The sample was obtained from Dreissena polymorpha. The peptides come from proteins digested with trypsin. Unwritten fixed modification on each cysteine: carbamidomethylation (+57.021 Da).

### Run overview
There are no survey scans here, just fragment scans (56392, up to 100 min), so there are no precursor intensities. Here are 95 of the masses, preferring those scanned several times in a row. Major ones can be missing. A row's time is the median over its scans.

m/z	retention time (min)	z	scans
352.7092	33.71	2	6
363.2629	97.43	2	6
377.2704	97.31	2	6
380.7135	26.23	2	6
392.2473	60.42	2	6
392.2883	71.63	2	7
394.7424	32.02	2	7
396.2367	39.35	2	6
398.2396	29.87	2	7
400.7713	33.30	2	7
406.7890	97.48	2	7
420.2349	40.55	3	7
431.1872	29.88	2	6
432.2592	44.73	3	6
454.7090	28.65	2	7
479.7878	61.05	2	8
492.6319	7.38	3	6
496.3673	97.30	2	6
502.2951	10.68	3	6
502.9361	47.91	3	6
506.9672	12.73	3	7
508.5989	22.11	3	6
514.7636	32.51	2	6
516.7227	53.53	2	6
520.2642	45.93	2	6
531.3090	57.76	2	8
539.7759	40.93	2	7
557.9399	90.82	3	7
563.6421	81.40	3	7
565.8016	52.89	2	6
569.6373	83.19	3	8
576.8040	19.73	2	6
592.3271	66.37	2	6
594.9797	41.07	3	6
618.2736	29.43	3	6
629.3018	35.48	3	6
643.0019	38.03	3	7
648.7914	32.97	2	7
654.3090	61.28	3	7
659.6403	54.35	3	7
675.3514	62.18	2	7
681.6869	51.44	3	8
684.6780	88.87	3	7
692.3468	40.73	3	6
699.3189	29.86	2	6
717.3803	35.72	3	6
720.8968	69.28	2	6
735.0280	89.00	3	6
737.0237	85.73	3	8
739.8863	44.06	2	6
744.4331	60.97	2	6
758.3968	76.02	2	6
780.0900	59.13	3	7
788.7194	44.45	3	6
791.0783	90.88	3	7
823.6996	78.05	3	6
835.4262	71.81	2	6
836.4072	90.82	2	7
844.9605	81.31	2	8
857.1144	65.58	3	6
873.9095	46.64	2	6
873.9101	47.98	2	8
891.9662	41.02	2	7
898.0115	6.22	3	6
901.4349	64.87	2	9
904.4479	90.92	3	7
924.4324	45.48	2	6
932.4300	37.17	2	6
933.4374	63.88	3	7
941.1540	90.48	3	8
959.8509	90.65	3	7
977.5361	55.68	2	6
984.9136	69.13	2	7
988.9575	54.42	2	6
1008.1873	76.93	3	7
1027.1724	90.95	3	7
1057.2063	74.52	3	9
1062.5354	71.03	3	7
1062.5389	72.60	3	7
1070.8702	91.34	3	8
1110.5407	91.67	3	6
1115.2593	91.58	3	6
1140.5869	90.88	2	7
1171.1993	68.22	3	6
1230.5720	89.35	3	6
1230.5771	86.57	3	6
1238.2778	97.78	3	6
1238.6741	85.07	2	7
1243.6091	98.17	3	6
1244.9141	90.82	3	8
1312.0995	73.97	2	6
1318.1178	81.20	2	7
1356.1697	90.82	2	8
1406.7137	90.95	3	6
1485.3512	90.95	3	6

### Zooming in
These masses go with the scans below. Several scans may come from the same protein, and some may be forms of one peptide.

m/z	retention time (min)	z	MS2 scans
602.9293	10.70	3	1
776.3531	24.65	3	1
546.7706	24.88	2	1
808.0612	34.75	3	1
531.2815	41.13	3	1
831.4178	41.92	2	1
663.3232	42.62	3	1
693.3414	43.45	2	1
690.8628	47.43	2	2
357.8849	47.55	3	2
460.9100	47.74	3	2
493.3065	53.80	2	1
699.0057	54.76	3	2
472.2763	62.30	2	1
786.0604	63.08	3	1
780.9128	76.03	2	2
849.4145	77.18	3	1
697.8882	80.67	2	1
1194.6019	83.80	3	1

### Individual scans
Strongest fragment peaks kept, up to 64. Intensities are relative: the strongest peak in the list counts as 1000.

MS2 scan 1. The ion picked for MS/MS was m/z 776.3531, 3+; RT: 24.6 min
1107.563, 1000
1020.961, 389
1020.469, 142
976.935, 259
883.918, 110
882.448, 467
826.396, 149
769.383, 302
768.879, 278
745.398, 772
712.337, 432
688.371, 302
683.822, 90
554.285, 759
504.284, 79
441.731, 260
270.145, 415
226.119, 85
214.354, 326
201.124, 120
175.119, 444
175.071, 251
What each peak is: 175.071 b2, 175.119 y1, 201.124 int SL, 226.119 int PQ, 270.145 b3-H2O, 441.731 y8++, 504.284 y4, 554.285 y10++, 683.822 y13++, 688.371 y6, 712.337 y14++, 745.398 y7, 768.879 y15++, 769.383 y15++ isotope, 826.396 y16++, 882.448 y8, 883.918 y17++, 976.935 y19++, 1020.469 y20++, 1107.563 y10
Possible identities:
- SSLSGEDDLGGSDPQHGPSSNKR (very high)
From: Rab-GAP TBC domain-containing protein (DPMN_104527, A0A9D4HA60)

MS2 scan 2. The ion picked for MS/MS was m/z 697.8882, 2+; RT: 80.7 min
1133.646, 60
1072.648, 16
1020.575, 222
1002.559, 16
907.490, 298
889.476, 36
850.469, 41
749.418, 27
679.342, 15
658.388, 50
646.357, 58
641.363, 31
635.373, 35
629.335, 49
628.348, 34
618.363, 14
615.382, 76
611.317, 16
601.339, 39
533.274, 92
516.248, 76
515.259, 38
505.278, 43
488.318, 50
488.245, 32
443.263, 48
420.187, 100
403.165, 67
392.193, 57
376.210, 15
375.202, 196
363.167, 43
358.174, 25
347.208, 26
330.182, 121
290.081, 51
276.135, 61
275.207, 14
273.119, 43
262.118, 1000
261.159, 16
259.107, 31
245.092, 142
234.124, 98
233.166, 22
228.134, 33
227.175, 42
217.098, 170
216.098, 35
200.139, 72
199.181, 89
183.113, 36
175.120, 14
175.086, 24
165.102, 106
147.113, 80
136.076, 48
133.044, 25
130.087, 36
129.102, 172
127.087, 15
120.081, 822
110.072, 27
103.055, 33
What each peak is: 120.081 imm. F, 129.102 y1-H2O, 130.087 y1-NH3, 147.113 y1, 199.181 int IL-CO, 200.139 int NI-CO, 216.098 int TN, 227.175 int IL, 228.134 int NI, 233.166 int FI-CO, 234.124 a2, 245.092 b2-NH3, 261.159 int FI, 262.118 b2, 273.119 int GTN, 347.208 a3, 358.174 b3-NH3, 363.167 int TNF, 375.202 b3, 420.187 int GTNF, 618.363 a6, 628.348 b6-H2O, 629.335 b6-NH3, 635.373 y5, 646.357 b6, 749.418 y6, 850.469 y7, 889.476 y8-H2O, 907.490 y8, 1020.575 y9, 1133.646 b10
Possible identities:
- FNILGTNFIIDK (very high)
From: B30.2/SPRY domain-containing protein (DPMN_094977, A0A9D4R3C2)

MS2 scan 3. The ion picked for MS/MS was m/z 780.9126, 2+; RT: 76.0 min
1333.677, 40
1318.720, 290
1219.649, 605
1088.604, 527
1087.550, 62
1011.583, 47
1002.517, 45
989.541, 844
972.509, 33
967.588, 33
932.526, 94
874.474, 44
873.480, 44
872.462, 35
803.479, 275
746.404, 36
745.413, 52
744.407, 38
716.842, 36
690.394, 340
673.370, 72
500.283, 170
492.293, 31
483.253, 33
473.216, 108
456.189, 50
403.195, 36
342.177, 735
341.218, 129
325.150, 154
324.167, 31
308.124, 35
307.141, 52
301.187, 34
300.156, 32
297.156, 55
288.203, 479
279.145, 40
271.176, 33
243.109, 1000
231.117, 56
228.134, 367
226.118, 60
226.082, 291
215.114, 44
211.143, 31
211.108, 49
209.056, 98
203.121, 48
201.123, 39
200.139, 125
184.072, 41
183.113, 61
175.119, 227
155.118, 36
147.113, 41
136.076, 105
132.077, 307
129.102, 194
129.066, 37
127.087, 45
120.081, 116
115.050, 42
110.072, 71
What each peak is: 120.081 imm. F, 175.119 y1, 200.139 int QV-CO, 203.121 int VM-CO, 211.143 int LP, 215.114 a2, 226.082 b2-NH3, 228.134 int QV, 231.117 int VM, 243.109 b2, 271.176 y2-NH3, 288.203 y2, 300.156 int GEL, 324.167 b3-H2O, 325.150 b3-NH3, 342.177 b3, 403.195 int PTGF, 456.189 b4-NH3, 473.216 b4, 492.293 y4, 673.370 y6-NH3, 690.394 y6, 803.479 y7, 932.526 y8, 972.509 y9-NH3, 989.541 y9, 1088.604 y10, 1219.649 y11, 1318.720 y12
Possible identities:
- NQVMVGELPTGFLR (very high)
From: C2 domain-containing protein (DPMN_051086, A0A9D4CID8)

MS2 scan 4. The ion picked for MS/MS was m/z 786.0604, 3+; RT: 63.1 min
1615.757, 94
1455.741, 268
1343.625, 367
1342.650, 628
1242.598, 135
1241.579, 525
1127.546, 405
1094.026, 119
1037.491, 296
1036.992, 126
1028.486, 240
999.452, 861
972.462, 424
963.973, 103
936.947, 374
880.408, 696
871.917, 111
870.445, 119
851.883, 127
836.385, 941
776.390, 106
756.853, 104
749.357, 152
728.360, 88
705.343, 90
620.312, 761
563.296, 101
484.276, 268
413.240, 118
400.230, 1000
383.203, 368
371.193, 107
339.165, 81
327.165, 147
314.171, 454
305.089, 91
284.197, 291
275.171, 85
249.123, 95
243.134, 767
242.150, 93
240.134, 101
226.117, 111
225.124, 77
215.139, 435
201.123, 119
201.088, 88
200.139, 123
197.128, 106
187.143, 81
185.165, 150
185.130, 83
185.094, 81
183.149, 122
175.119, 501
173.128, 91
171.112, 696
What each peak is: 171.112 b2, 175.119 y1, 185.130 int AL, 187.143 int LT-CO, 197.128 int LT-H2O, 201.088 int EA, 215.139 int LT, 225.124 int IE-H2O, 226.117 int PGA, 242.150 int ALG, 243.134 int IE, 284.197 b3, 305.089 int GSC, 314.171 int IEA, 371.193 int EALG, 383.203 y4-NH3, 400.230 y4, 413.240 b4, 484.276 b5, 563.296 y5, 620.312 y6, 728.360 y13++, 749.357 y7, 836.385 y8, 851.883 y15++, 880.408 y16++, 936.947 y17++, 972.462 y18++, 999.452 y9, 1028.486 y19-NH3++, 1036.992 y19++, 1037.491 y19++ isotope, 1127.546 y10, 1241.579 y11, 1342.650 y12, 1455.741 y13, 1615.757 y14
Possible identities:
- AVIEALGSCLTNKYSEGYPGAR (very high)
From: Serine hydroxymethyltransferase (DPMN_127942, A0A9D4JZN4)

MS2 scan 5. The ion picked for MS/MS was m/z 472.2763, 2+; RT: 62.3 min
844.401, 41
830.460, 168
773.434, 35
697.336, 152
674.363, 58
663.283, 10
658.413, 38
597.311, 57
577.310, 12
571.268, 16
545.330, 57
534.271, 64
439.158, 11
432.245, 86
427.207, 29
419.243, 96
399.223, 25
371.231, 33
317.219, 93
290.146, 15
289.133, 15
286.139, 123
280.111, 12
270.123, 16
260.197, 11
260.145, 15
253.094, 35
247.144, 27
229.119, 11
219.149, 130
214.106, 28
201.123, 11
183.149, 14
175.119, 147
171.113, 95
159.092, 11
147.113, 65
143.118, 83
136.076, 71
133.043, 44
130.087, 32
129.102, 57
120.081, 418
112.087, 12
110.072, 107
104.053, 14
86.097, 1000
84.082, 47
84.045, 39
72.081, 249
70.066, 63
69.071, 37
What each peak is: 84.082 imm. K-NH3, 86.097 imm. L/I, 129.102 y1-H2O, 130.087 y1-NH3, 143.118 a2, 147.113 y1, 171.113 b2, 201.123 int DL-CO, 229.119 int DL, 260.197 y2, 286.139 b3, 317.219 y3, 371.231 a4, 399.223 b4, 432.245 y4, 545.330 y5, 658.413 y6, 773.434 y7, 830.460 y8
Possible identities:
- IGDLIDGLK (very high)
From: Integrin beta (DPMN_058430, A0A9D4C1R3)

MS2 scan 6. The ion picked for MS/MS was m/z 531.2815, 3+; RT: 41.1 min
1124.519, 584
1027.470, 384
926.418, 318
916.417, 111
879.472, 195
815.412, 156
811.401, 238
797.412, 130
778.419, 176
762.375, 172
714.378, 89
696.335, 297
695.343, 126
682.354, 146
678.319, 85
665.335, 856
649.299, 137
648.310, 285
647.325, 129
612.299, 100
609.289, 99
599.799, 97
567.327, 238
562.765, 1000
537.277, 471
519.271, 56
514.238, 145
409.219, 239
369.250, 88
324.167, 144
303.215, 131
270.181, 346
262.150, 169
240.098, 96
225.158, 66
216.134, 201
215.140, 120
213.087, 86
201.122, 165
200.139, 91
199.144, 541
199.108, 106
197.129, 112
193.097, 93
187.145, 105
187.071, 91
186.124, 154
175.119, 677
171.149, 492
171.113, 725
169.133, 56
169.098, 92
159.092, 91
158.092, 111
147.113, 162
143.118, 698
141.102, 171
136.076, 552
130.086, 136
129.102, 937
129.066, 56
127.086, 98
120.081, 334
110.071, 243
What each peak is: 136.076 imm. Y, 143.118 a2, 158.092 y1-NH3, 169.133 int VP-CO, 171.113 b2, 171.149 int VV-CO, 175.119 y1, 197.129 int VP, 199.108 int PT, 199.144 int VV, 270.181 b3, 369.250 b4, 514.238 y8++, 562.765 y9++, 567.327 y4, 612.299 y10++, 682.354 y5, 811.401 y6, 926.418 y7, 1027.470 y8, 1124.519 y9
Possible identities:
- AVVVVPTDEDYKTR (very high)
From: B30.2/SPRY domain-containing protein (DPMN_094977, A0A9D4R3C2)
Likely co-fragmented peptide: SKLGEAQTLQQFSR (3+, m/z 531.62): 216.134 b2, 262.150 y2, 409.219 y3, 537.277 y4, 665.335 y5, 714.378 b7, 778.419 y6, 879.472 y7

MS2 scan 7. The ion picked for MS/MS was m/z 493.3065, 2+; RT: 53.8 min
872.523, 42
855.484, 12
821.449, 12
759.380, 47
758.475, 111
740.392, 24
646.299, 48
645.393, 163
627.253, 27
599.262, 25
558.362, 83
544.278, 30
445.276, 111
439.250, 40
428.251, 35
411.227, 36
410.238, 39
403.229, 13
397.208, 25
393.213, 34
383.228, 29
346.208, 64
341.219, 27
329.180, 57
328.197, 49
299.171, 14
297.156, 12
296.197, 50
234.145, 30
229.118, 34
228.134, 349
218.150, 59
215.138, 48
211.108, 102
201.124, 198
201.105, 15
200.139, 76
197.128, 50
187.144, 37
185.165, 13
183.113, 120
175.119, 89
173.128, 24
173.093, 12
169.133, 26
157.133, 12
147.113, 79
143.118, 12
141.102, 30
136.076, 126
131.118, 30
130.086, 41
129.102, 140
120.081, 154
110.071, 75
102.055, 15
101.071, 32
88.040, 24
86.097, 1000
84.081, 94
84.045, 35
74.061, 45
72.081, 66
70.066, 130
What each peak is: 72.081 imm. V, 84.045 imm. Q-NH3, 84.081 imm. K-NH3, 86.097 imm. L/I, 101.071 imm. Q, 129.102 y1-H2O, 130.086 y1-NH3, 147.113 y1, 200.139 a2, 201.124 y2-NH3, 211.108 b2-NH3, 218.150 y2, 228.134 b2, 299.171 int VQA, 328.197 y3-H2O, 329.180 y3-NH3, 341.219 b3, 346.208 y3, 410.238 b4-H2O, 411.227 b4-NH3, 428.251 b4, 445.276 y4, 558.362 y5, 645.393 y6, 758.475 y7, 872.523 y8
Possible identities:
- LNLSIVQAK (very high)
From: C2 domain-containing protein (DPMN_051086, A0A9D4CID8)

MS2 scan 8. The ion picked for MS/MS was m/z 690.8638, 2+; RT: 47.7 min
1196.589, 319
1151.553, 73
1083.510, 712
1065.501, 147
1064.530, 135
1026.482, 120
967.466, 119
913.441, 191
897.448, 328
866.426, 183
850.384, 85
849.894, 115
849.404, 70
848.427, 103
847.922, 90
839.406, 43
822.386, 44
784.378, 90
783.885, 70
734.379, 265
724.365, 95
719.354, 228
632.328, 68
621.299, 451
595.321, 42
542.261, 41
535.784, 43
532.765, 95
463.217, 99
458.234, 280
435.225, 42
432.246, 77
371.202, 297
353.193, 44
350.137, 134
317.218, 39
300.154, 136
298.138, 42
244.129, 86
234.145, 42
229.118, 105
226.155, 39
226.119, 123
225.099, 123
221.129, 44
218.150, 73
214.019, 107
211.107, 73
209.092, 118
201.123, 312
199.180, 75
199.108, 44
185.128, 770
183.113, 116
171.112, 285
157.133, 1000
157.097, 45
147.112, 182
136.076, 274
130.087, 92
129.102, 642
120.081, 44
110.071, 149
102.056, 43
What each peak is: 102.056 imm. E, 110.071 imm. H, 129.102 y1-H2O, 130.087 y1-NH3, 136.076 imm. Y, 147.112 y1, 157.133 a2, 171.112 int IG, 185.128 b2, 225.099 int SH, 234.145 y2, 300.154 int IGE, 350.137 int GEY, 353.193 y3-H2O, 371.202 y3, 458.234 y4, 463.217 int IGEY, 542.261 y9++, 621.299 y5, 734.379 y6, 897.448 y7, 1026.482 y8, 1065.501 y9-H2O, 1083.510 y9, 1196.589 y10
Possible identities:
- AIIGEYIYSHSK (very high)
From: Integrin beta (DPMN_058430, A0A9D4C1R3)

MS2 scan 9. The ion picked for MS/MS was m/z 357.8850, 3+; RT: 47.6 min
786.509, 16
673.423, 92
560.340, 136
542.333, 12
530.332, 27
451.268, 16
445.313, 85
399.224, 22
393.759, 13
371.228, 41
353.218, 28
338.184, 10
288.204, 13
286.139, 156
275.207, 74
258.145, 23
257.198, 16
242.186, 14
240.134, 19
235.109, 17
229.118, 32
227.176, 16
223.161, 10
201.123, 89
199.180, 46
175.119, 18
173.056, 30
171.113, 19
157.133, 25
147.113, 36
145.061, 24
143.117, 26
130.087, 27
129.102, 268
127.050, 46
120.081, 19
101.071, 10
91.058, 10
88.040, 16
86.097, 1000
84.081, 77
Against scan 5, the neutral mass is about 128.10 Da heavier. Shared peaks include scan 5's b2, b3, b4 and y1. Moved by the same mass: scan 5's y3 to 445.313 (y4 here), y4 to 560.340 (y5 here), y5 to 673.423 (y6 here), y6 to 786.509 (y7 here).
What each peak is: 84.081 imm. K-NH3, 86.097 imm. L/I, 88.040 imm. D, 129.102 y1-H2O, 130.087 y1-NH3, 143.117 a2, 145.061 int GD-CO, 147.113 y1, 171.113 b2, 173.056 int GD, 199.180 int LI-CO, 201.123 int DL-CO, 223.161 y4++, 227.176 int LI, 229.118 int DL, 242.186 int LK, 257.198 y2-H2O, 258.145 a3, 275.207 y2, 286.139 b3, 371.228 a4, 393.759 y7++, 399.224 b4, 445.313 y4, 451.268 y8++, 542.333 y5-H2O, 560.340 y5, 673.423 y6, 786.509 y7
Possible identities:
- IGDLIDGLKK (very high)
From: Integrin beta (DPMN_058430, A0A9D4C1R3)

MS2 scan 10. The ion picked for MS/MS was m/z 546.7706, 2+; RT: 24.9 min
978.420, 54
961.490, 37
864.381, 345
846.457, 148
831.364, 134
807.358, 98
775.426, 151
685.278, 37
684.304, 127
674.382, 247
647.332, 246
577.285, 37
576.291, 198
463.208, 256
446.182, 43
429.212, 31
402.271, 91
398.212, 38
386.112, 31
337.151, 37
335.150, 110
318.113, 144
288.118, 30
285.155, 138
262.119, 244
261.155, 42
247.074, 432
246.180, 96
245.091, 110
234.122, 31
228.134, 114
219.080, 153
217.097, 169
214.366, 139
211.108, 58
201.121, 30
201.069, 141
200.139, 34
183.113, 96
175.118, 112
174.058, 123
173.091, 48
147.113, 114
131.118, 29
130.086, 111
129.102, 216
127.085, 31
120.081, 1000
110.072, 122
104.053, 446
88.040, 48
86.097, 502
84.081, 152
What each peak is: 84.081 imm. K-NH3, 88.040 imm. D, 104.053 imm. M, 129.102 y1-H2O, 130.086 y1-NH3, 147.113 y1, 219.080 a2, 246.180 y2, 247.074 b2, 285.155 int QGV, 288.118 int DAT, 318.113 b3, 402.271 y4, 674.382 y7, 775.426 y8, 846.457 y9, 961.490 y10
Possible identities:
- MDATGSQGVVK (very high)
From: Integrin beta (DPMN_058430, A0A9D4C1R3)

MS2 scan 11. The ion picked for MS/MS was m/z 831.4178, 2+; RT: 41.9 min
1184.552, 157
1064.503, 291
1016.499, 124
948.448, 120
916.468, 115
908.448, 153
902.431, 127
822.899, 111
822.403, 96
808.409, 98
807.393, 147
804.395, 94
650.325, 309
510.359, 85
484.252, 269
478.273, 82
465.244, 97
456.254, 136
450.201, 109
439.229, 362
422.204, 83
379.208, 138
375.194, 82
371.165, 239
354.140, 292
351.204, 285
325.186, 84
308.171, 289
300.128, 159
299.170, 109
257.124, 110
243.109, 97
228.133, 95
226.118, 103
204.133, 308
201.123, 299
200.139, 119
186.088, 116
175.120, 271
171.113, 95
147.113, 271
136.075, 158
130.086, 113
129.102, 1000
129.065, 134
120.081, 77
What each peak is: 120.081 imm. F, 129.102 y1-H2O, 130.086 y1-NH3, 136.075 imm. Y, 147.113 y1, 171.113 b2, 204.133 y2, 308.171 b3, 375.194 y4, 379.208 b4, 450.201 int TAYN, 478.273 b5, 807.393 y8, 822.403 prec-H2O++, 822.899 prec-NH3++, 908.448 y9, 1184.552 y11
Possible identities:
- IGHAVFETPTAYNGGK (very high)
From: C2 domain-containing protein (DPMN_051086, A0A9D4CID8)
Likely co-fragmented peptide: AGQNIIGLQM(+15.99)GSNKGASQAGQNFGK (3+, m/z 831.42): 129.065 b2, 257.124 b3, 351.204 y3, 371.165 b4, 465.244 y4, 484.252 b5, 650.325 y6, 1064.503 y11

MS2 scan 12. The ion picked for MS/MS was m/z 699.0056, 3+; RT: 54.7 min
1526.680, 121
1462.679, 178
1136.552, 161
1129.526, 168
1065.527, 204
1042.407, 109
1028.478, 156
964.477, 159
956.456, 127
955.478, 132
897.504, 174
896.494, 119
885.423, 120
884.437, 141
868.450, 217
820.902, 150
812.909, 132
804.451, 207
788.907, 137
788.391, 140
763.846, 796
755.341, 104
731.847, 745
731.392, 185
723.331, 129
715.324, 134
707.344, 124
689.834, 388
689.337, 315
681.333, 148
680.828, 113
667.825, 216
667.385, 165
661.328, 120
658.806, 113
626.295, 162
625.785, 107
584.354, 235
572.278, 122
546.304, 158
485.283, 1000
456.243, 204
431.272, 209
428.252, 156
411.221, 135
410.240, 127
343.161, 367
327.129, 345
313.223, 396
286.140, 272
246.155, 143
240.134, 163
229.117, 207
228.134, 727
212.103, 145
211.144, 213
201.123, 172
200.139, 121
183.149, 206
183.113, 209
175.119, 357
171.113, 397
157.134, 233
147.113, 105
What each peak is: 171.113 b2, 175.119 y1, 200.139 a3, 228.134 b3, 286.140 int GID, 327.129 int PND, 343.161 int GGID, 410.240 int VPNV, 428.252 a5, 456.243 b5, 485.283 y4, 584.354 y5, 667.385 y6-CH4SO, 715.324 y12++, 731.392 y6, 731.847 y13-CH4SO++, 755.341 y13-NH3++, 763.846 y13++, 804.451 y7-CH4SO, 868.450 y7, 964.477 y8-CH4SO, 1028.478 y8, 1065.527 y9-CH4SO, 1129.526 y9, 1462.679 y13-CH4SO, 1526.680 y13
Possible identities:
- LGGIDLPNDATCHM(+15.99)VPNVR (very high)
From: Integrin beta (DPMN_058430, A0A9D4C1R3)

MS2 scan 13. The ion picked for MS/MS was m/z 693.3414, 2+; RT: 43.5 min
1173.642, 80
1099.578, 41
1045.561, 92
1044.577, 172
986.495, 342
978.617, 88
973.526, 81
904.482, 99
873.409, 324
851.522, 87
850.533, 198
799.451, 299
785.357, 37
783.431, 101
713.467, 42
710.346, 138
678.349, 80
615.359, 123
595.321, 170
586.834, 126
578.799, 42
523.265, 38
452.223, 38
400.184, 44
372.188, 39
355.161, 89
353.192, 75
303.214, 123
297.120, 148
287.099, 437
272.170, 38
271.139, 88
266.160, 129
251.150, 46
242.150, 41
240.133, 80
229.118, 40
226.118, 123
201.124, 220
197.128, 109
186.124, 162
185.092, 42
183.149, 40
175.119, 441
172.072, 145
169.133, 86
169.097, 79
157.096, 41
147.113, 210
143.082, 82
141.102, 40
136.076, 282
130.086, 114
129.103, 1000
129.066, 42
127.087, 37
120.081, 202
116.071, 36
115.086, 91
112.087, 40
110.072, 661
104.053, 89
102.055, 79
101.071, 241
What each peak is: 102.055 imm. E, 112.087 imm. R-NH3, 136.076 imm. Y, 172.072 b2, 175.119 y1, 287.099 b3, 303.214 y2, 372.188 a4, 400.184 b4, 595.321 y4, 710.346 y5, 873.409 y6, 986.495 y7, 1099.578 y8
Possible identities:
- GNDILYDYEKR (very high)
From: Serine hydroxymethyltransferase (DPMN_127942, A0A9D4JZN4)

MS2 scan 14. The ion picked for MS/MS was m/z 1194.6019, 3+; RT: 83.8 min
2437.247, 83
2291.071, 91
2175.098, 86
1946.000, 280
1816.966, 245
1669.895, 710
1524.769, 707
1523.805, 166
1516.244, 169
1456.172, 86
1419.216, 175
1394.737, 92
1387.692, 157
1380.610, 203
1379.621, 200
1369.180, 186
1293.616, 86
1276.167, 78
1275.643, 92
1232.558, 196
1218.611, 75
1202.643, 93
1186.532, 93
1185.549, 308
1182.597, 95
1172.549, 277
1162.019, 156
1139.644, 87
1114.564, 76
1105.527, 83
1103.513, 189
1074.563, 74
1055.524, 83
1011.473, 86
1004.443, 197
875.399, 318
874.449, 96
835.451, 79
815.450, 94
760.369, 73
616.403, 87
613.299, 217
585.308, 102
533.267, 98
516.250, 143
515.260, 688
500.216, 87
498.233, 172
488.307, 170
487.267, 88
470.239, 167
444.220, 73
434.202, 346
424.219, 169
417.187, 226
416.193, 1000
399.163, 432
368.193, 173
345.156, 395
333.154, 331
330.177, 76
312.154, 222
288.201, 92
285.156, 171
What each peak is: 312.154 int VPD, 333.154 b3, 416.193 b4-H2O, 434.202 b4, 488.307 y4, 500.216 int PDVGM, 515.260 b5-H2O, 516.250 b5-NH3, 533.267 b5, 613.299 b6-NH3, 616.403 y5, 835.451 y14++, 1074.563 y9, 1202.643 y10, 1218.611 y20++, 1369.180 y23++, 1516.244 y26-NH3++, 1524.769 y26++, 1669.895 y14, 1816.966 y15, 1946.000 y16
Possible identities:
- ANFTVPDVGMLFDEVEFPELQKEEAEKLVEK selected as M+1 (high)
From: B30.2/SPRY domain-containing protein (DPMN_094977, A0A9D4R3C2)

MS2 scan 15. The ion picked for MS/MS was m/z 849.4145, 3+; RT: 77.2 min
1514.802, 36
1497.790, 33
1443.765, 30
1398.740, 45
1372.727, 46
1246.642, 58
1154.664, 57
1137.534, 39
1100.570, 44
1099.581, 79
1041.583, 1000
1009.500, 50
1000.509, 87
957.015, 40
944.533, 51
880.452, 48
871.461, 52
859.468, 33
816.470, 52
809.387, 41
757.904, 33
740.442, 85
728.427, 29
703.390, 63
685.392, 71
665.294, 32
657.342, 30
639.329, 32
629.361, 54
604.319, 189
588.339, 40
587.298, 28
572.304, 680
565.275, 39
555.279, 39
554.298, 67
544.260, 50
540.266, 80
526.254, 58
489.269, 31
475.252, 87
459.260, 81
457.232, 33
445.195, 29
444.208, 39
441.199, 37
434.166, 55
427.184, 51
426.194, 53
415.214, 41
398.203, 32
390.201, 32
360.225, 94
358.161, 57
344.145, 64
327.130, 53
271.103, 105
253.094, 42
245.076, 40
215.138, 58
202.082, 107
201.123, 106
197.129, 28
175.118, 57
What each peak is: 327.130 b4-NH3, 459.260 y5, 629.361 y7, 728.427 y8, 859.468 y9
Possible identities:
- GTGQPEN(+0.98)KIDCEIIMMVGLPASGK (very low)
- GTGQPENKIDCEIIMMVGLPASGK selected as M+1 (very low)
- GTGQ(+0.98)PENKIDCEIIMMVGLPASGK (very low)
Deamidation and a 13C precursor both add about 1 Da.
From: B30.2/SPRY domain-containing protein (DPMN_094977, A0A9D4R3C2), if the peptide is right

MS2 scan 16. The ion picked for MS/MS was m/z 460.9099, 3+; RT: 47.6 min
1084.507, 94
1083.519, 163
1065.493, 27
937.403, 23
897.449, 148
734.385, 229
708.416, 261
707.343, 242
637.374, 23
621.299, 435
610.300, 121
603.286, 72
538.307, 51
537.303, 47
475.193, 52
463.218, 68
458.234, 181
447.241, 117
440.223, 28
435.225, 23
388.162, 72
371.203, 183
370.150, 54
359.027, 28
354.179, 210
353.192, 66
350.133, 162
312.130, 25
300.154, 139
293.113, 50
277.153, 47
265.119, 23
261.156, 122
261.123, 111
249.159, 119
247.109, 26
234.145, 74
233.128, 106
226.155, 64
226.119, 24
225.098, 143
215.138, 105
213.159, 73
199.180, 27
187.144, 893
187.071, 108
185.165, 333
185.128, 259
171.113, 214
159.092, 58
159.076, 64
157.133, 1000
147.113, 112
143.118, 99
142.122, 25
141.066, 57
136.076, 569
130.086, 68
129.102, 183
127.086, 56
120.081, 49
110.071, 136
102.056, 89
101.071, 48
Same neutral mass as scan 8, in a different charge state and at about the same time. Recurring here: scan 8's y1, y2, y3, y4, y5, y6, y7 and y9.
What each peak is: 102.056 imm. E, 110.071 imm. H, 129.102 y1-H2O, 130.086 y1-NH3, 136.076 imm. Y, 143.118 int IG-CO, 147.113 y1, 157.133 a2, 159.076 int GE-CO, 171.113 int IG, 185.128 b2, 187.071 int GE, 225.098 int SH, 234.145 y2, 249.159 int YI-CO, 265.119 int EY-CO, 277.153 int YI, 293.113 int EY, 300.154 int IGE, 312.130 int SHS, 350.133 int GEY, 353.192 y3-H2O, 354.179 y3-NH3, 370.150 int YSH-H2O, 371.203 y3, 388.162 int YSH, 440.223 y4-H2O, 458.234 y4, 463.218 int IGEY, 475.193 int YSHS, 603.286 y5-H2O, 621.299 y5, 734.385 y6, 897.449 y7, 1065.493 y9-H2O, 1083.519 y9
Possible identities:
- AIIGEYIYSHSK (very high)
From: Integrin beta (DPMN_058430, A0A9D4C1R3)

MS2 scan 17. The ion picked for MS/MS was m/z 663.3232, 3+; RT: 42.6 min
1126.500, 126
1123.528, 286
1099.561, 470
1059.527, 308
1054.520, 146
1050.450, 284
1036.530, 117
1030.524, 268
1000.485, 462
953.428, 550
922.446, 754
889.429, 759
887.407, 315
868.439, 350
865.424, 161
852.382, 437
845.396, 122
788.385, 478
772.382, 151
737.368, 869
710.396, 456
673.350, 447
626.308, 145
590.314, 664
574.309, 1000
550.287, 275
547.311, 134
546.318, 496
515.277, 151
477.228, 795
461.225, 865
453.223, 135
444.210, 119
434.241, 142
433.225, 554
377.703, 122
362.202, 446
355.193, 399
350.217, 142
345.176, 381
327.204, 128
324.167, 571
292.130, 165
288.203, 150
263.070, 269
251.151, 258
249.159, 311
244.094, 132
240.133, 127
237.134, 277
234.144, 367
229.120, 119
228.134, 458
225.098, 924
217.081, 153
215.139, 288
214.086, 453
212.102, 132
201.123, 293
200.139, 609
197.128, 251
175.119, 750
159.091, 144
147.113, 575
What each peak is: 147.113 y1, 197.128 int LT-H2O, 201.123 int ID-CO, 215.139 int LT, 217.081 int TD, 225.098 b2, 229.120 int ID, 234.144 y2, 237.134 int HV, 244.094 int DQ, 251.151 int HL, 263.070 int DM(+15.99), 292.130 int YQ, 324.167 b3, 345.176 y3-NH3, 350.217 int VHL, 362.202 y3, 444.210 int IDQS, 461.225 b4, 477.228 y4, 546.318 a5, 574.309 b5, 590.314 y5, 626.308 b11++, 673.350 y6-CH4SO, 737.368 b6, 852.382 y7, 865.424 b7, 889.429 y8-CH4SO, 922.446 b8, 953.428 y8, 1059.527 y10-CH4SO, 1123.528 y10
Possible identities:
- SHVHLYQGLTDM(+15.99)IDQSK (very high)
From: Integrin beta (DPMN_058430, A0A9D4C1R3)

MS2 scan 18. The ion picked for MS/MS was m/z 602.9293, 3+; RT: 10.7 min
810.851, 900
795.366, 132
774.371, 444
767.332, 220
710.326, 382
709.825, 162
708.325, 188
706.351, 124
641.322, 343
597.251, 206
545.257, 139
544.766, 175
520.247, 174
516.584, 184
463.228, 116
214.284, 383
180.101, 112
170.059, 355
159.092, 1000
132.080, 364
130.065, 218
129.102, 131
What each peak is: 159.092 imm. W, 463.228 y5, 520.247 y6, 544.766 y11++, 597.251 prec-NH3+++, 708.325 y8, 709.825 y14++, 767.332 y15++, 795.366 y9, 810.851 y16++
Possible identities:
- WSDNTDRHSSTGSGGSR (very high)
From: B30.2/SPRY domain-containing protein (DPMN_094977, A0A9D4R3C2)

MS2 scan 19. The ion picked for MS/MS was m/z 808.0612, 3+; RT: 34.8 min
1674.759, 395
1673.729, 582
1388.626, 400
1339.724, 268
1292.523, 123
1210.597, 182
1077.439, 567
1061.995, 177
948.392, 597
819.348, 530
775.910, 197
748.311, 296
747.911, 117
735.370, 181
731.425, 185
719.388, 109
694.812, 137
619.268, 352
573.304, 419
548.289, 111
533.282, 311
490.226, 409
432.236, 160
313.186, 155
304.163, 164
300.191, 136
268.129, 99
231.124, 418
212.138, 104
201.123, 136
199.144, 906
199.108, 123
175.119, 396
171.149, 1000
What each peak is: 171.149 a2, 175.119 y1, 199.108 int TP, 199.144 b2, 201.123 int VT, 300.191 b3, 304.163 y2, 313.186 int PSK, 490.226 y4, 619.268 y5, 694.812 y12++, 731.425 b7-H2O, 748.311 y6, 819.348 y7, 948.392 y8, 1061.995 y19++, 1077.439 y9, 1388.626 y12
Possible identities:
- VVTPSKHPSTPTLEEAEEGEER (very high)
From: Rab-GAP TBC domain-containing protein (DPMN_104527, A0A9D4HA60)

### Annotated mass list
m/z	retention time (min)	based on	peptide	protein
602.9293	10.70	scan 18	WSDNTDRHSSTGSGGSR	B30.2/SPRY domain-containing protein (A0A9D4R3C2)
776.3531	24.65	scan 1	SSLSGEDDLGGSDPQHGPSSNKR	Rab-GAP TBC domain-containing protein (A0A9D4HA60)
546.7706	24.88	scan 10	MDATGSQGVVK	Integrin beta (A0A9D4C1R3)
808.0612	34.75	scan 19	VVTPSKHPSTPTLEEAEEGEER	Rab-GAP TBC domain-containing protein (A0A9D4HA60)
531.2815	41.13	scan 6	AVVVVPTDEDYKTR	B30.2/SPRY domain-containing protein (A0A9D4R3C2)
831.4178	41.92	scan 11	IGHAVFETPTAYNGGK	C2 domain-containing protein (A0A9D4CID8)
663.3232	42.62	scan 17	SHVHLYQGLTDM(+15.99)IDQSK	Integrin beta (A0A9D4C1R3)
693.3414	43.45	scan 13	GNDILYDYEKR	Serine hydroxymethyltransferase (A0A9D4JZN4)
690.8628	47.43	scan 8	AIIGEYIYSHSK	Integrin beta (A0A9D4C1R3)
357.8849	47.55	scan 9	IGDLIDGLKK	Integrin beta (A0A9D4C1R3)
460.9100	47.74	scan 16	AIIGEYIYSHSK	Integrin beta (A0A9D4C1R3)
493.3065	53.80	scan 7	LNLSIVQAK	C2 domain-containing protein (A0A9D4CID8)
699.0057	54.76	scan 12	LGGIDLPNDATCHM(+15.99)VPNVR	Integrin beta (A0A9D4C1R3)
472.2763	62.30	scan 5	IGDLIDGLK	Integrin beta (A0A9D4C1R3)
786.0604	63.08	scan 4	AVIEALGSCLTNKYSEGYPGAR	Serine hydroxymethyltransferase (A0A9D4JZN4)
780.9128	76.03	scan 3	NQVMVGELPTGFLR	C2 domain-containing protein (A0A9D4CID8)
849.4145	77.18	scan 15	GTGQPEN(+0.98)KIDCEIIMMVGLPASGK (only a guess)	B30.2/SPRY domain-containing protein (A0A9D4R3C2), if the peptide is right
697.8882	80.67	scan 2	FNILGTNFIIDK	B30.2/SPRY domain-containing protein (A0A9D4R3C2)
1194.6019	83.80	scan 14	ANFTVPDVGMLFDEVEFPELQKEEAEKLVEK selected as M+1	B30.2/SPRY domain-containing protein (A0A9D4R3C2)

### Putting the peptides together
- Scans 1 and 19: 2 peptides of Rab-GAP TBC domain-containing protein (DPMN_104527, A0A9D4HA60). These scans cover residues 18-40 and 51-72 of its 571 residues.
- Scans 2, 6, 14 and 18: 4 peptides of B30.2/SPRY domain-containing protein (DPMN_094977, A0A9D4R3C2). These scans cover residues 533-544, 611-624, 646-676 and 711-727 of its 1048 residues. Scan 15 may belong here too.
- Scans 3, 7 and 11: 3 peptides of C2 domain-containing protein (DPMN_051086, A0A9D4CID8). These scans cover residues 15-28, 65-73 and 91-106 of its 210 residues.
- Scans 4 and 13: 2 peptides of Serine hydroxymethyltransferase (DPMN_127942, A0A9D4JZN4). These scans cover residues 62-83 and 282-292 of its 482 residues.
- Scans 5, 8, 9, 10, 12, 16 and 17: 6 peptides of Integrin beta (DPMN_058430, A0A9D4C1R3). These scans cover residues 147-156, 274-292, 296-307, 335-351 and 355-365 of its 519 residues.